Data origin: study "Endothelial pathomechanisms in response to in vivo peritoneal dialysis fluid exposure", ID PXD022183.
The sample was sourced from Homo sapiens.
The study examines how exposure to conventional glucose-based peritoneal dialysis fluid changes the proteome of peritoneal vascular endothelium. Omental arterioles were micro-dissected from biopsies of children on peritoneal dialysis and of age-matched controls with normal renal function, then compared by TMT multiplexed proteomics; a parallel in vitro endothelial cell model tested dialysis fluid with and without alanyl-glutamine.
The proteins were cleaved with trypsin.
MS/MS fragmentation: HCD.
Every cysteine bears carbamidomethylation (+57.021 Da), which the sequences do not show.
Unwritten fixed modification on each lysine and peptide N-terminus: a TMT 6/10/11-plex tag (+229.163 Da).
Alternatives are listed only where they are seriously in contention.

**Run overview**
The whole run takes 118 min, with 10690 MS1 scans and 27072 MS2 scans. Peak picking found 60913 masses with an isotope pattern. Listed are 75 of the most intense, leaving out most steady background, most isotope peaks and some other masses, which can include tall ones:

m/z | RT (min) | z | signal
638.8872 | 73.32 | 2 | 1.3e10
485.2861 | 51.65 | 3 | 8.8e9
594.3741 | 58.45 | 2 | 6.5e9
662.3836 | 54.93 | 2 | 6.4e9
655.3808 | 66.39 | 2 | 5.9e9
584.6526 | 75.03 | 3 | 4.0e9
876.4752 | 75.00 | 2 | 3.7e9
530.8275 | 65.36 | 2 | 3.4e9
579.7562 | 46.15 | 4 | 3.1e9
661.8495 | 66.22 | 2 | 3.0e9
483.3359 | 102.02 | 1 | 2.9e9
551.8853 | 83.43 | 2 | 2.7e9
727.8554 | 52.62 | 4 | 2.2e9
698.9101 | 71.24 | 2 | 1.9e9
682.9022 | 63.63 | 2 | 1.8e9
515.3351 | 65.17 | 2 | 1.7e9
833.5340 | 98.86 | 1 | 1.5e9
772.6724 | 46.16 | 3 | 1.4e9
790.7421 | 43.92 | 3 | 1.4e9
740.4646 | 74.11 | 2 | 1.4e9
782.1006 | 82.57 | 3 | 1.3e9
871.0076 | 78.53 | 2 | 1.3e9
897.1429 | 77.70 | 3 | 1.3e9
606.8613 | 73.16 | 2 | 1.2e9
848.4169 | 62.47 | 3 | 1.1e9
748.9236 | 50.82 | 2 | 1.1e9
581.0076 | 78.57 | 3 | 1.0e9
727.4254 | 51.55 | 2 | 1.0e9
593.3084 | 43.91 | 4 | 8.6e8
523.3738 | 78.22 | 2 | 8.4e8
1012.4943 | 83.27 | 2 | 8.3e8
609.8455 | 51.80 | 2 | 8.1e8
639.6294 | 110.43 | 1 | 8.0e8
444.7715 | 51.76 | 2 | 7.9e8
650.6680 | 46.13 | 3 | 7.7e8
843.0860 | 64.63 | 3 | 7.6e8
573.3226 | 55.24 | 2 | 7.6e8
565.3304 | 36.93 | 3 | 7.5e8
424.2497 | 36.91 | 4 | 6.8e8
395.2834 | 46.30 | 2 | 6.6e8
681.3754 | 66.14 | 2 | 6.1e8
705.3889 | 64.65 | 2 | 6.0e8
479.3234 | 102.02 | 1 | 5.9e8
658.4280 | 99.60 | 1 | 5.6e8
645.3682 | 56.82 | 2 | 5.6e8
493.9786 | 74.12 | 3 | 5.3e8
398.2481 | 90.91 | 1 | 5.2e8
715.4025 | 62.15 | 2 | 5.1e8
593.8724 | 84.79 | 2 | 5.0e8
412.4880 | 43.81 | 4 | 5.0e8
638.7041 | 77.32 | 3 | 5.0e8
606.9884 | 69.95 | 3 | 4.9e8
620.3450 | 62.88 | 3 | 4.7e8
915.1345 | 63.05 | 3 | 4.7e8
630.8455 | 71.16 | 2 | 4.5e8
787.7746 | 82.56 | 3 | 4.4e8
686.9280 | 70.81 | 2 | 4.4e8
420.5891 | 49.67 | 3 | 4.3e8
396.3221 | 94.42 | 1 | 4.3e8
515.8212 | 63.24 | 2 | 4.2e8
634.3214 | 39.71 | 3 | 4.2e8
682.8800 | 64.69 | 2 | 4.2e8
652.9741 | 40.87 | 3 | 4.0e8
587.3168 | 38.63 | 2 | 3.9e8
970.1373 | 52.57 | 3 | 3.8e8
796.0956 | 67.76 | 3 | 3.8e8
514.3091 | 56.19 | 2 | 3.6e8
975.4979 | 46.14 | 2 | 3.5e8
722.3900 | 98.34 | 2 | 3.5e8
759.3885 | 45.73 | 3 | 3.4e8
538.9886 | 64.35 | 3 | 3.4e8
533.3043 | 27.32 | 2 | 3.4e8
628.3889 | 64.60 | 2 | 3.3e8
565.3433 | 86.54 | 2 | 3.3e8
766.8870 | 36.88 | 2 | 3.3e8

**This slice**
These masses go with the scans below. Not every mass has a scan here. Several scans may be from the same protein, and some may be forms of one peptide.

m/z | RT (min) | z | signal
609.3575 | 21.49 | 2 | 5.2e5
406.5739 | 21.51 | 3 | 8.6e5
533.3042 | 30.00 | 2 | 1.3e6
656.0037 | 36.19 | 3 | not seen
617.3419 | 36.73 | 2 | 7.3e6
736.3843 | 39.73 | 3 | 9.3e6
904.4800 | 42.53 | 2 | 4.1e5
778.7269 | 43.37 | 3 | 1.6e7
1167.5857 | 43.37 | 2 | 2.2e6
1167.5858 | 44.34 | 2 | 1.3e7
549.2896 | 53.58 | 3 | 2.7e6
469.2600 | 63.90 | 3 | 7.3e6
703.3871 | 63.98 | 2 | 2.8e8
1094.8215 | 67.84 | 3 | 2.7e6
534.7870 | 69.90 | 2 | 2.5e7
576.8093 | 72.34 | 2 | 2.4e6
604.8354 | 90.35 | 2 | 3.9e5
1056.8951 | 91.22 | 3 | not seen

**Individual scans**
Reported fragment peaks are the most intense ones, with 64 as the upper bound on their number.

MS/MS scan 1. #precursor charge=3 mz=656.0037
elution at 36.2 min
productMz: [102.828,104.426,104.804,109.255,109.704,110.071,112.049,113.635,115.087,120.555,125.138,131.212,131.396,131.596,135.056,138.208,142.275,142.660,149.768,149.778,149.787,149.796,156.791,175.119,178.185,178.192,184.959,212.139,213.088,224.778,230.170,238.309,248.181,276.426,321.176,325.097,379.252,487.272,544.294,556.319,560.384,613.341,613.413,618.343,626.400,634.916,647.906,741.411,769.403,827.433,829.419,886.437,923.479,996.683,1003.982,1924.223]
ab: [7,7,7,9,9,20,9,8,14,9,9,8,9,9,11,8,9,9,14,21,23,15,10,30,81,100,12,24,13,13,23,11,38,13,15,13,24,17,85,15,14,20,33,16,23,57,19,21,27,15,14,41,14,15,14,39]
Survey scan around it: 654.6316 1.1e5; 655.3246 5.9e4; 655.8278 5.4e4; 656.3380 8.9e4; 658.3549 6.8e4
Identified fragments: 544.29: b(4), 886.44: y(9), 175.12: y(1), 230.17: whole tag, 613.34: y(6), 487.27: b(3), 556.32: y(5), 829.42: y(8)
Peptide: GEAGPQ(+0.98)GPRGSEGPQGVR, probability 65%; else GEAGPQGPRGSEGPQGVR with an M+1 precursor, probability 25%
Deamidation and a 13C precursor both add about 1 Da.
From: Collagen alpha-1(I) chain (COL1A1, P02452)

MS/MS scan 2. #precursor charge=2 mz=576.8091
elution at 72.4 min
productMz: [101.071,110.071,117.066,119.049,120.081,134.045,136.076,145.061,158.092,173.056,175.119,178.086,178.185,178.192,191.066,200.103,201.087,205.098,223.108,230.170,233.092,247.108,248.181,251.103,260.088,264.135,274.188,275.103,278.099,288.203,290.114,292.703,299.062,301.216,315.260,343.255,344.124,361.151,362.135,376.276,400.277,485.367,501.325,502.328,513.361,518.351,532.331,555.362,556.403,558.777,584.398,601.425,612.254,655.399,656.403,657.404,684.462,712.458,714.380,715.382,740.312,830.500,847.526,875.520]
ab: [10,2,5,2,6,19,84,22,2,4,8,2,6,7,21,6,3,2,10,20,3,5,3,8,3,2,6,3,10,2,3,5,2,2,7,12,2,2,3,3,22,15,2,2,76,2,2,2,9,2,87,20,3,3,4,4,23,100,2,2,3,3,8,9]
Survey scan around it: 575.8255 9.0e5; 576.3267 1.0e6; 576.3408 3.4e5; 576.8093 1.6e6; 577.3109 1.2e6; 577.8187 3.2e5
Identified fragments: 712.46: b(5), 584.40: b(4), 136.08: immonium Y, 513.36: b(3), 684.46: a(5), 400.28: b(2), 145.06: int. SG, 191.07: y(2), 230.17: whole tag, 134.05: y(1), 485.37: a(3), 343.26: b(1), 223.11: int. YS-28, 278.10: y(3), 101.07: immonium Q, 556.40: a(4), 875.52: b(6), 251.10: int. YS, 847.53: a(6), 315.26: a(1), 200.10: int. AQ, 117.07: int. SG-28, 173.06: y(2)-18, 233.09: int. YS-18, 260.09: y(3)-18
Peptide: IGLAQYSGD, probability 99%
From: Collagen alpha-1(XIV) chain (COL14A1, Q05707)

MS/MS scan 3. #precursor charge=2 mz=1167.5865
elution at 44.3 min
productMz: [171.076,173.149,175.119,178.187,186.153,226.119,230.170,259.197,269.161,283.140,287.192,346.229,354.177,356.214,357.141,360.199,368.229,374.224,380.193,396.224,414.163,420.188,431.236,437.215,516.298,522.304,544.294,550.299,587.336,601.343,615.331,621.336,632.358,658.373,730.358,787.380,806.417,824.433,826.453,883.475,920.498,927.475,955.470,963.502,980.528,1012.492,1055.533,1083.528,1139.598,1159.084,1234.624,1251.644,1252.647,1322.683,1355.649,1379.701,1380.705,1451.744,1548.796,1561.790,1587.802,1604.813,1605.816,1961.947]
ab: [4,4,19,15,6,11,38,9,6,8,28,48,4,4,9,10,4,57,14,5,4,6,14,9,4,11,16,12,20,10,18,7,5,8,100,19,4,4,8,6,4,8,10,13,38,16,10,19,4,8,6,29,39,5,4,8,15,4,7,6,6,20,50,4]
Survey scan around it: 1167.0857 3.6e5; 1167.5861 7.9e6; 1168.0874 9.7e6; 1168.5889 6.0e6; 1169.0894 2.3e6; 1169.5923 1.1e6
Identified fragments: 730.36: b(6), 374.22: b(2), 346.23: a(2), 1252.65: y(13) M+1, 980.53: y(10), 230.17: whole tag, 1251.64: y(13), 287.19: b(1), 587.34: a(5), 1604.81: y(18), 1083.53: b(11), 787.38: b(7), 175.12: y(1), 615.33: b(5), 1012.49: b(10), 544.29: b(4), 431.24: y(4), 380.19: int. PGPQ, 963.50: y(10)-17, 550.30: int. PGPQGI, 226.12: int. PQ, 601.34: y(6), 955.47: b(9), 360.20: y(3), 1055.53: a(11), 259.20: a(1), 357.14: int. P(+15.99)GAD, 437.22: int. PGPQG, 826.45: y(8), 927.48: a(9), 1379.70: y(15), 283.14: int. GPQ, 1159.08: precursor-17^2, 1587.80: y(18)-17, 1234.62: y(13)-17, 883.48: y(9), 1322.68: y(14), 396.22: int. PQGI, 516.30: a(4), 171.08: int. P(+15.99)G, 356.21: b(2)-18, 414.16: int. P(+15.99)GADG
Peptide: GSP(+15.99)GADGPAGAP(+15.99)GTPGPQGIAGQR, probability 75%; else something unlisted, probability 25%
From: Collagen alpha-1(I) chain (COL1A1, P02452), if the peptide is right

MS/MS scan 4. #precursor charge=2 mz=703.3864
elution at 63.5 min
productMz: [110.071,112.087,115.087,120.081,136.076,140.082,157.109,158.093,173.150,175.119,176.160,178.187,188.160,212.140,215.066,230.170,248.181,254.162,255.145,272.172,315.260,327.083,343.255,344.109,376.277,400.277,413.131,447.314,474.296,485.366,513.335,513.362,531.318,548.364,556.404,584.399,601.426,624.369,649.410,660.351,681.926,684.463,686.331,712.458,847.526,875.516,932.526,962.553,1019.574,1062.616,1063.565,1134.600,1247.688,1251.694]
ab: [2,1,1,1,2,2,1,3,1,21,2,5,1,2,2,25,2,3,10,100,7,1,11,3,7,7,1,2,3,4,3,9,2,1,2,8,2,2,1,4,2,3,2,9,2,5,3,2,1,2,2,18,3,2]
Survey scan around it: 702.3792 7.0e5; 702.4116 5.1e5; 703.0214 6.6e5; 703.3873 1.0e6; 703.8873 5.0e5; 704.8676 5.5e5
Compared with scan 2, the neutral mass is about 253.15 Da heavier. Recurring here: scan 2's b(1), b(2), b(3), b(4), b(5) and b(6).
Identified fragments: 272.17: y(2), 230.17: whole tag, 175.12: y(1), 1134.60: b(9), 343.26: b(1), 255.15: y(2)-17, 712.46: b(5), 513.36: b(3), 584.40: b(4), 315.26: a(1), 400.28: b(2), 875.52: b(6), 485.37: a(3), 254.16: y(2)-18, 158.09: y(1)-17, 684.46: a(5), 962.55: b(7), 136.08: immonium Y, 556.40: a(4), 847.53: a(6), 1019.57: b(8), 112.09: immonium R-17, 157.11: y(1)-18
Peptide: IGLAQYSGDPR, probability 99%
From: Collagen alpha-1(XIV) chain (COL14A1, Q05707)

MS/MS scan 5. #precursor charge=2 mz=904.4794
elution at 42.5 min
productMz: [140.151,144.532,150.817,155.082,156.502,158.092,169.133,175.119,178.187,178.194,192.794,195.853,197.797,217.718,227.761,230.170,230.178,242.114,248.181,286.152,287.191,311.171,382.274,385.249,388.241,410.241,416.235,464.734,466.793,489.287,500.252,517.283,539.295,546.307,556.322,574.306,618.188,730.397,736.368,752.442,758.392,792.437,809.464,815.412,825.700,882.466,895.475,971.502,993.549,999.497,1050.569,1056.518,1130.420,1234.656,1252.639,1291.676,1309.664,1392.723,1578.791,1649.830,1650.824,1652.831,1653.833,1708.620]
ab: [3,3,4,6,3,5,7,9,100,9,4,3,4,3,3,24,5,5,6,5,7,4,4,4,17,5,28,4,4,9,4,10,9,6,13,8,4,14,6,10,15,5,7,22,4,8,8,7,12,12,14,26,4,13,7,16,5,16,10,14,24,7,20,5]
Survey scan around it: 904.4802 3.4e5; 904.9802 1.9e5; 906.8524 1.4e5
Identified fragments: 416.24: b(2), 1056.52: b(10), 230.17: whole tag, 815.41: b(7), 388.24: a(2), 1392.72: y(16), 1291.68: y(15), 758.39: b(6), 730.40: a(6), 1050.57: y(12), 1234.66: y(14), 556.32: y(6), 999.50: b(9), 993.55: y(11), 752.44: y(8), 517.28: b(3), 539.30: y(6)-17, 489.29: a(3), 175.12: y(1), 574.31: b(4), 895.48: precursor-18^2, 287.19: b(1), 1252.64: b(12), 971.50: a(9), 809.46: y(9), 546.31: a(4), 155.08: int. GP, 158.09: y(1)-17, 242.11: int. GP(+15.99)A, 792.44: y(9)-17, 1309.66: b(13), 286.15: y(3)-17, 311.17: int. GPVG
Peptide: GETGP(+15.99)AGP(+15.99)AGPVGPVGAR, probability 75%; else something unlisted, probability 25%
From: Collagen alpha-1(I) chain (COL1A1, P02452), if the peptide is right

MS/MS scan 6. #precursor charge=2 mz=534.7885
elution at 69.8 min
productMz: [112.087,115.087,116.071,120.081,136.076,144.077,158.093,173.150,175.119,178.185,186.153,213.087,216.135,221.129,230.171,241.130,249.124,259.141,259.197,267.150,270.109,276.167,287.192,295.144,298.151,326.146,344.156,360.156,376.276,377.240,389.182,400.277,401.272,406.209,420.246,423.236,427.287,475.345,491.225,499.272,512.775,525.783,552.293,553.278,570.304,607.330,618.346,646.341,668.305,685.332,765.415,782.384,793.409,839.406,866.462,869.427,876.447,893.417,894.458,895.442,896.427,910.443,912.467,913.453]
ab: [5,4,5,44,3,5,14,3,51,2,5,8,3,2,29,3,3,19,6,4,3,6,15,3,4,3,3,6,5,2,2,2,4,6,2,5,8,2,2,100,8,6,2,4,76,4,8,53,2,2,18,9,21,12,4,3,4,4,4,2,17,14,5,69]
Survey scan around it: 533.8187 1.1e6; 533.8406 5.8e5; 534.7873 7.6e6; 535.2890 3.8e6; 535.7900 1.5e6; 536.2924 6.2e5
Identified fragments: 499.27: b(3), 570.30: y(4), 646.34: b(4), 175.12: y(1), 120.08: immonium F, 230.17: whole tag, 793.41: b(5), 259.14: y(2)-17, 765.42: a(5), 287.19: b(1), 158.09: y(1)-17, 782.38: y(6), 618.35: a(4), 213.09: int. PD, 406.21: y(3)-17, 525.78: precursor-18^2, 276.17: y(2), 259.20: a(1), 360.16: int. PDF, 423.24: y(3), 112.09: immonium R-17, 553.28: y(4)-17, 267.15: int. FF-28, 866.46: a(6), 894.46: b(6), 876.45: b(6)-18, 295.14: int. FF, 249.12: int. FT, 221.13: int. FT-28, 668.31: y(5)-17, 685.33: y(5), 552.29: y(4)-18
Peptide: GPDFFTR, probability 99%
From: Azurocidin (AZU1, P20160)

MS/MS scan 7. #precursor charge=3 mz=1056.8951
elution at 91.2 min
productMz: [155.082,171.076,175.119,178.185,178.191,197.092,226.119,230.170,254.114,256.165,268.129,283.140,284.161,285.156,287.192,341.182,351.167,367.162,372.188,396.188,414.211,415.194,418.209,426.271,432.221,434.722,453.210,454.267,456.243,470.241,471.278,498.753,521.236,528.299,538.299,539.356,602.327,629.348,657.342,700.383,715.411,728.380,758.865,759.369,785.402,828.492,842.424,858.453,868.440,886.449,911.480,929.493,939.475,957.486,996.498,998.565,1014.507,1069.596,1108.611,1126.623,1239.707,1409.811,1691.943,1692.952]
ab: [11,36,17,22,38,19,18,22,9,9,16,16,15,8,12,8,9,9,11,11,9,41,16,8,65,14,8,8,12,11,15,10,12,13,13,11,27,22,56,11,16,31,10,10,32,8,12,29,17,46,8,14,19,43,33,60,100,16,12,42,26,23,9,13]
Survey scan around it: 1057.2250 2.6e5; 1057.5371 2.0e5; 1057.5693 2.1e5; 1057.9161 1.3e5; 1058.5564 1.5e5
Identified fragments: 996.50: b(10), 230.17: whole tag, 939.48: b(9), 868.44: b(8), 175.12: y(1), 471.28: b(3), 528.30: b(4), 287.19: b(1), 911.48: a(9)
Peptide: GSPGADGPAGAPGTPGPQGIAGQRGVVGLPGQ(+0.98)R with an M+2 precursor, probability 15%; else GSPGADGPAGAPGTPGPQGIAGQ(+0.98)RGVVGLPGQR with an M+2 precursor, probability 15%; else GSPGADGPAGAPGTPGPQGIAGQRGVVGLPGQR with an M+3 precursor, probability 15%; else GSPGADGPAGAPGTPGPQ(+0.98)GIAGQRGVVGLPGQR with an M+2 precursor, probability 15%; else something unlisted, probability 40%
Deamidation and a 13C precursor both add about 1 Da.
From: Collagen alpha-1(I) chain (COL1A1, P02452), if the peptide is right

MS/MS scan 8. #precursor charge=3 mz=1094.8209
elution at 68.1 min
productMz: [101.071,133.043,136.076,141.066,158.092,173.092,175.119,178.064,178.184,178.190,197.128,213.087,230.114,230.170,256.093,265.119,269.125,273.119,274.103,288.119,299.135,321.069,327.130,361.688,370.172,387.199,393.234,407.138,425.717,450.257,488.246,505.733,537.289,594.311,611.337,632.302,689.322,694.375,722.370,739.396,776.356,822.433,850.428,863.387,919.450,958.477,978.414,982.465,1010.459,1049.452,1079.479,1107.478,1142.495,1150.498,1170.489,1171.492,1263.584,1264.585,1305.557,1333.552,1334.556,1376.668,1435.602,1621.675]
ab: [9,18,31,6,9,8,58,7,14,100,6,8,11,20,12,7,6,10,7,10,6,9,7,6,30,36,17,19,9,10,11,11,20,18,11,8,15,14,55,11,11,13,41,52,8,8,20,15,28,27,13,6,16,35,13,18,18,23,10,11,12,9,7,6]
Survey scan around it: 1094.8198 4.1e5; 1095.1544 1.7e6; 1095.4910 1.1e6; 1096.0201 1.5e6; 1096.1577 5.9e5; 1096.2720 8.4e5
Identified fragments: 175.12: y(1), 722.37: b(5), 863.39: y(9), 850.43: b(6), 387.20: y(3), 1150.50: y(12), 136.08: immonium Y, 370.17: y(3)-17, 1010.46: b(7), 1049.45: y(11), 1264.59: y(13) M+1, 537.29: b(3), 978.41: y(10), 230.17: whole tag, 594.31: b(4), 1171.49: b(8) M+1, 133.04: immonium C(cam), 1263.58: y(13), 393.23: b(1), 1142.50: a(8), 689.32: y(7), 982.47: a(7), 694.38: a(5), 1170.49: b(8), 822.43: a(6), 256.09: int. DGT-18, 1334.56: b(9) M+1, 230.11: int. TQ, 488.25: y(4), 1333.55: b(9), 776.36: y(8), 273.12: y(2)-17, 450.26: b(2), 288.12: int. TAD, 1305.56: a(9), 158.09: y(1)-17, 321.07: int. CC, 101.07: immonium Q, 1376.67: y(14), 173.09: int. TA, 213.09: int. PD, 632.30: y(6), 274.10: int. DGT, 265.12: int. YT
Peptide: YGSGQQCCYTADGTQLLTADSSGGSTPDR, probability 99%
From: Sushi domain-containing protein 2 (SUSD2, Q9UGT4)

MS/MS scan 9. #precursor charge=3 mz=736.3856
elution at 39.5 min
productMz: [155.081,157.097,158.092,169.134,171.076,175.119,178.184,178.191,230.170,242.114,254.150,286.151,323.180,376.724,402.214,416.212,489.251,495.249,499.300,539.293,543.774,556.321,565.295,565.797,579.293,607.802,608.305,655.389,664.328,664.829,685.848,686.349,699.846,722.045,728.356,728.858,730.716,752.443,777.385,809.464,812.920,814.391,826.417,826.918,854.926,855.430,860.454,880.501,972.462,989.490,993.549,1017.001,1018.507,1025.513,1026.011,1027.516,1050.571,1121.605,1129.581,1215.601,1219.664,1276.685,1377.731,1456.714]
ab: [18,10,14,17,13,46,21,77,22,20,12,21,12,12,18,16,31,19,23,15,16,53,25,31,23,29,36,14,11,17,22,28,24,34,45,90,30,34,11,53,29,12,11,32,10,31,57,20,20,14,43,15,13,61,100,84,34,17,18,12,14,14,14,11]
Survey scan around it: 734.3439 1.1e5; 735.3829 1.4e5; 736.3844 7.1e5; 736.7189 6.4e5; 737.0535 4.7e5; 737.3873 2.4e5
Identified fragments: 556.32: y(6), 809.46: y(9), 175.12: y(1), 728.36: b(14)^2, 993.55: y(11), 608.31: b(11)^2 M+1, 752.44: y(8), 1050.57: y(12), 489.25: b(3), 730.72: precursor-17^3, 607.80: b(11)^2, 699.85: b(13)^2, 499.30: y(5), 579.29: b(10)^2, 230.17: whole tag, 286.15: y(3)-17, 972.46: b(8)-17, 880.50: y(10), 242.11: int. AGP(+15.99), 495.25: b(8)^2, 155.08: int. GP, 1121.61: y(13), 664.83: b(12)^2 M+1, 543.77: b(9)^2, 416.21: b(6)^2, 539.29: y(6)-17, 989.49: b(8), 158.09: y(1)-17, 655.39: y(7), 171.08: int. GP(+15.99), 323.18: b(4)^2, 254.15: int. GPV, 814.39: b(6)-17, 376.72: y(8)^2, 664.33: b(12)^2, 826.42: b(16)^2, 854.93: b(17)^2, 157.10: int. VG
Peptide: SGDRGETGPAGP(+15.99)AGPVGPVGAR, probability 90%
From: Collagen alpha-1(I) chain (COL1A1, P02452)

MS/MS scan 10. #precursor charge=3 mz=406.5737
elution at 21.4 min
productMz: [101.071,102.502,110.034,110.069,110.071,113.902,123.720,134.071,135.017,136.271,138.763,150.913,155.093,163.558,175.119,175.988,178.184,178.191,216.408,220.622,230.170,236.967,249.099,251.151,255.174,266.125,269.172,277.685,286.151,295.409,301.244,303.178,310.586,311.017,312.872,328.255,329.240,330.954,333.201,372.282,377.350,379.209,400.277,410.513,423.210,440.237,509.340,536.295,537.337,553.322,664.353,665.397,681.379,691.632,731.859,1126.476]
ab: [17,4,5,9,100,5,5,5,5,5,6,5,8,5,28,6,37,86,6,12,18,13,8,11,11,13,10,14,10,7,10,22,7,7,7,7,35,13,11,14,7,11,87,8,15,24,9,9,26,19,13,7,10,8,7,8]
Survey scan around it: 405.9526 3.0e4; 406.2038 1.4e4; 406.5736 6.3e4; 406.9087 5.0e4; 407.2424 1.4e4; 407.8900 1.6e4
Identified fragments: 110.07: immonium H, 400.28: b(2), 329.24: b(1), 175.12: y(1), 537.34: b(3), 440.24: y(3), 303.18: y(2), 553.32: y(4), 230.17: whole tag, 101.07: immonium Q, 423.21: y(3)-17, 372.28: a(2), 266.13: int. HQ, 664.35: y(5)-17, 220.62: y(3)^2, 251.15: int. LH, 379.21: int. HQL, 333.20: b(4)^2, 301.24: a(1), 269.17: b(3)^2, 286.15: y(2)-17, 681.38: y(5), 509.34: a(3), 536.30: y(4)-17, 665.40: b(4)
Peptide: VAHQLHQR, probability 99%
From: Sushi domain-containing protein 2 (SUSD2, Q9UGT4)

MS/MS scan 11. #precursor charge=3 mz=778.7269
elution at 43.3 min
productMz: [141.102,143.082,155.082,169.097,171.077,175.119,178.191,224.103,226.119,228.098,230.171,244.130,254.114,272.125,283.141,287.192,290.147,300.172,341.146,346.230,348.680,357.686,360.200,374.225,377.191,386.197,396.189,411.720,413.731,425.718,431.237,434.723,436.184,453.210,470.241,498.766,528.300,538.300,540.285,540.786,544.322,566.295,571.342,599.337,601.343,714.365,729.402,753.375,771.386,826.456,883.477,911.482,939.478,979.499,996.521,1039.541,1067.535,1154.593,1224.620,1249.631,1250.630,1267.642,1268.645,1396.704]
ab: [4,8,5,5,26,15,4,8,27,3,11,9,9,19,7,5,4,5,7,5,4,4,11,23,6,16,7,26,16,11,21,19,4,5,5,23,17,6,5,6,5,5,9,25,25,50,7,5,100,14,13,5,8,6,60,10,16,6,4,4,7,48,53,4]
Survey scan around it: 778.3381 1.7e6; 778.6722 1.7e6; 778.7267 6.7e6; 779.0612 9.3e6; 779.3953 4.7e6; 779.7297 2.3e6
Identified fragments: 771.39: b(7), 996.52: y(10), 1268.65: y(13) M+1, 714.37: b(6), 1267.64: y(13), 226.12: int. PQ, 171.08: int. P(+15.99)G, 601.34: y(6), 599.34: b(5), 498.77: y(10)^2, 374.23: b(2), 431.24: y(4), 272.13: int. P(+15.99)GT, 528.30: b(4), 413.73: y(8)^2, 1067.54: b(11), 175.12: y(1), 826.46: y(8), 883.48: y(9), 360.20: y(3), 230.17: whole tag, 1039.54: a(11), 254.11: int. P(+15.99)GT-18, 571.34: a(5), 939.48: b(9), 143.08: int. P(+15.99)G-28, 396.19: int. P(+15.99)GPQ, 341.15: int. PGAD, 283.14: int. GPQ, 729.40: y(7), 979.50: y(10)-17, 540.79: y(11)-18^2 M+1, 1154.59: y(12), 346.23: a(2), 566.30: int. P(+15.99)GPQGI, 911.48: a(9), 753.38: b(7)-18, 169.10: int. PA, 155.08: int. PG, 544.32: y(5), 287.19: b(1), 540.29: y(11)-18^2, 453.21: int. P(+15.99)GPQG, 141.10: int. PA-28, 1249.63: y(13)-18
Peptide: GSPGADGPAGAP(+15.99)GTP(+15.99)GPQGIAGQR, probability 90%
From: Collagen alpha-1(I) chain (COL1A1, P02452)

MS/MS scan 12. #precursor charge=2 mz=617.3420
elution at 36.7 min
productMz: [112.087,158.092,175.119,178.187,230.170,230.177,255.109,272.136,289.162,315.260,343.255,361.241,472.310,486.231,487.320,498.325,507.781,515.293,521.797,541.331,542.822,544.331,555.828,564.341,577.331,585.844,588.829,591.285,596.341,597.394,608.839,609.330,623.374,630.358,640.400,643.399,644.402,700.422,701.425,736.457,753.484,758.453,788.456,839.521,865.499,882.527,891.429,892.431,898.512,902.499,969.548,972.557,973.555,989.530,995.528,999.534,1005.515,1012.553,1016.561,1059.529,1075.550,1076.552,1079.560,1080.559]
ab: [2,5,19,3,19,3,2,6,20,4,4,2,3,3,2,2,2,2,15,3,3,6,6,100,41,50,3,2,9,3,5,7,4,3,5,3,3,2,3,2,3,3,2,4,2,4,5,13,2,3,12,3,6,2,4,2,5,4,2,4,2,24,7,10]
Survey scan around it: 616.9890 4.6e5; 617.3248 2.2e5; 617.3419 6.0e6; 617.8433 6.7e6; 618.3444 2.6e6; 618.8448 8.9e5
Identified fragments: 230.17: whole tag, 175.12: y(1), 544.33: b(3), 891.43: y(9), 158.09: y(1)-17, 343.26: b(1), 315.26: a(1), 643.40: b(4), 591.29: y(6), 700.42: b(5), 112.09: immonium R-17
Peptide: ISNVGSNSAR, probability 90%
From: Collagen alpha-1(XIV) chain (COL14A1, Q05707)

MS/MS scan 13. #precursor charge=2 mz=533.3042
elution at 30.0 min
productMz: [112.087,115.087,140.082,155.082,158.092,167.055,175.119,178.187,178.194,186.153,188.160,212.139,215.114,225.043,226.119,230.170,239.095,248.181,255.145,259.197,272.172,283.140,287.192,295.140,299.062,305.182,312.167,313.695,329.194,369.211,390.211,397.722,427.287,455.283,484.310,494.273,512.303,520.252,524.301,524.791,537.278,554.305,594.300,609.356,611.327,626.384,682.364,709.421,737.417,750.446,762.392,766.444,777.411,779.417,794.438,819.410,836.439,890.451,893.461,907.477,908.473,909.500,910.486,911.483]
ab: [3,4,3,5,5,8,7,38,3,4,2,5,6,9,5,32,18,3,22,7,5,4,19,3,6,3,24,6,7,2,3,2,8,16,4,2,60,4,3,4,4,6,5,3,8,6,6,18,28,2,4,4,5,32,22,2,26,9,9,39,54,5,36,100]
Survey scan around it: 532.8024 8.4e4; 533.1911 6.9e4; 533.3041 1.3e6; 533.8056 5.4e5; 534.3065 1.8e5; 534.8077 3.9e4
Identified fragments: 512.30: b(4), 779.42: y(8), 230.17: whole tag, 737.42: b(6), 312.17: y(3)-17, 794.44: b(7), 255.15: y(2)-17, 287.19: b(1), 709.42: a(6), 455.28: b(3), 611.33: y(6), 427.29: a(3), 329.19: y(3), 175.12: y(1), 259.20: a(1), 554.31: y(5), 682.36: y(7), 226.12: int. PAG, 594.30: y(6)-17, 272.17: y(2), 158.09: y(1)-17, 777.41: b(7)-17, 524.79: precursor-17^2, 537.28: y(5)-17, 484.31: a(4), 766.44: a(7), 283.14: int. GPQ, 762.39: y(8)-17, 390.21: y(8)^2, 524.30: precursor-18^2, 112.09: immonium R-17, 609.36: b(5)
Peptide: GPAGPQGPR, probability 99%
From: Collagen alpha-1(I) chain (COL1A1, P02452)

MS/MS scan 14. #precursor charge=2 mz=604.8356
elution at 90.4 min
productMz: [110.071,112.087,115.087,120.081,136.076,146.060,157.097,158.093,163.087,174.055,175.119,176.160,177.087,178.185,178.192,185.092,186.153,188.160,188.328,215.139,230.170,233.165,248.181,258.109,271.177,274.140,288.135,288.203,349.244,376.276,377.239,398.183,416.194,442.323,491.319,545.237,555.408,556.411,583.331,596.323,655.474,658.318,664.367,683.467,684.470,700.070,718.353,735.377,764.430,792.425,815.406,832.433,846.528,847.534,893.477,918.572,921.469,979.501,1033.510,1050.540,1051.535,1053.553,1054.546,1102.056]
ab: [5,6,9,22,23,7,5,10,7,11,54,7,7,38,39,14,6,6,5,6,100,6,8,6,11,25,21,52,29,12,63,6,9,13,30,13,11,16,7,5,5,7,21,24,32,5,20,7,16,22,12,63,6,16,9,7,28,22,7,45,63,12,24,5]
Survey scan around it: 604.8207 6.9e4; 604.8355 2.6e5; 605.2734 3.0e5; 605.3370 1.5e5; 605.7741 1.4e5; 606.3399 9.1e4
Identified fragments: 230.17: whole tag, 832.43: y(6), 377.24: b(1), 175.12: y(1), 288.20: y(2), 349.24: a(1), 921.47: b(5), 120.08: immonium F, 792.43: b(4), 664.37: b(3), 718.35: y(5)-17, 764.43: a(4), 545.24: int. PW(+3.99)QE, 815.41: y(6)-17, 271.18: y(2)-17, 158.09: y(1)-17, 893.48: a(5), 416.19: int. PW(+3.99)Q, 658.32: int. PW(+3.99)QEL, 735.38: y(5), 112.09: immonium R-17, 596.32: precursor-17^2
Peptide: FPW(+3.99)QELR, probability 90%
From: Endoplasmic reticulum aminopeptidase 2 (ERAP2, Q6P179)

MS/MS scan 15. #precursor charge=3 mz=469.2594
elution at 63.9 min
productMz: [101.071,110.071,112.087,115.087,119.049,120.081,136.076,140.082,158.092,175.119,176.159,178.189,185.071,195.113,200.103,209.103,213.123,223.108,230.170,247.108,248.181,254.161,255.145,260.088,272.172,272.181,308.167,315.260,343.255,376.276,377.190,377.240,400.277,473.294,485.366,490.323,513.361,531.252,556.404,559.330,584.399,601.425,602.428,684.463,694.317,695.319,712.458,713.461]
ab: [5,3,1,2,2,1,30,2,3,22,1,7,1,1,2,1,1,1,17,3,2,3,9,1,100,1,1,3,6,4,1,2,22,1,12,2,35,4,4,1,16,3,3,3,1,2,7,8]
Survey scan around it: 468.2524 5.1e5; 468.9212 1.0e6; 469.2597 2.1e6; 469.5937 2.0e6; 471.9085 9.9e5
Same neutral mass as scan 4, at another charge and at about the same time. Shared peaks include that scan's b(1), b(2), b(3), b(4), b(5), y(1) and y(2).
Identified fragments: 272.17: y(2), 513.36: b(3), 136.08: immonium Y, 175.12: y(1), 400.28: b(2), 230.17: whole tag, 584.40: b(4), 485.37: a(3), 255.15: y(2)-17, 712.46: b(5), 343.26: b(1), 101.07: immonium Q, 531.25: y(5), 556.40: a(4), 158.09: y(1)-17, 315.26: a(1), 254.16: y(2)-18, 684.46: a(5), 200.10: int. AQ, 112.09: immonium R-17, 694.32: y(6), 260.09: int. SGD
Peptide: IGLAQYSGDPR, probability 99%
From: Collagen alpha-1(XIV) chain (COL14A1, Q05707)

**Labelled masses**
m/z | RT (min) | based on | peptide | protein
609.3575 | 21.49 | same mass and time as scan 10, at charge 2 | VAHQLHQR | SUSD2
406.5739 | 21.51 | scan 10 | VAHQLHQR | SUSD2
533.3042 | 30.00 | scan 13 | GPAGPQGPR | COL1A1
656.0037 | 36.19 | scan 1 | GEAGPQ(+0.98)GPRGSEGPQGVR (uncertain) | COL1A1
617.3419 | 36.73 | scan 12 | ISNVGSNSAR | COL14A1
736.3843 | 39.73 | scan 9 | SGDRGETGPAGP(+15.99)AGPVGPVGAR | COL1A1
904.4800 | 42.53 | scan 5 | GETGP(+15.99)AGP(+15.99)AGPVGPVGAR (uncertain) | COL1A1, if the peptide is right
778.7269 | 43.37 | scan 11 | GSPGADGPAGAP(+15.99)GTP(+15.99)GPQGIAGQR | COL1A1
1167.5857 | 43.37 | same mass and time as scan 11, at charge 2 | GSPGADGPAGAP(+15.99)GTP(+15.99)GPQGIAGQR | COL1A1
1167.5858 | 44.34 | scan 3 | GSP(+15.99)GADGPAGAP(+15.99)GTPGPQGIAGQR (uncertain) | COL1A1, if the peptide is right
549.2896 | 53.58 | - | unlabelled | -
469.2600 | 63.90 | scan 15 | IGLAQYSGDPR | COL14A1
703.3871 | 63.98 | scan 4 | IGLAQYSGDPR | COL14A1
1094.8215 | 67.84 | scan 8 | YGSGQQCCYTADGTQLLTADSSGGSTPDR | SUSD2
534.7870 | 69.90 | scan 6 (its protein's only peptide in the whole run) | GPDFFTR | AZU1 (rests on one peptide)
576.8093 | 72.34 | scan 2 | IGLAQYSGD | COL14A1
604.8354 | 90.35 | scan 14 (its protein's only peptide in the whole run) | FPW(+3.99)QELR | ERAP2 (rests on one peptide)
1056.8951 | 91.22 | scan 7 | GSPGADGPAGAPGTPGPQGIAGQRGVVGLPGQ(+0.98)R with an M+2 precursor (only a guess) | COL1A1, if the peptide is right

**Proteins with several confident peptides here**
- Scans 1, 9, 11 and 13: 4 peptides of Collagen alpha-1(I) chain (COL1A1, P02452). These scans cover residues 353-370, 935-958 and 1063-1093 of its 1464 residues. Scans 3, 5 and 7 may belong here too.
- Scans 2, 4, 12 and 15: 3 peptides of Collagen alpha-1(XIV) chain (COL14A1, Q05707). These scans cover residues 197-207 and 543-552 of its 1796 residues.
- Scans 8 and 10: 2 peptides of Sushi domain-containing protein 2 (SUSD2, Q9UGT4). These scans cover residues 360-388 and 707-714 of its 822 residues.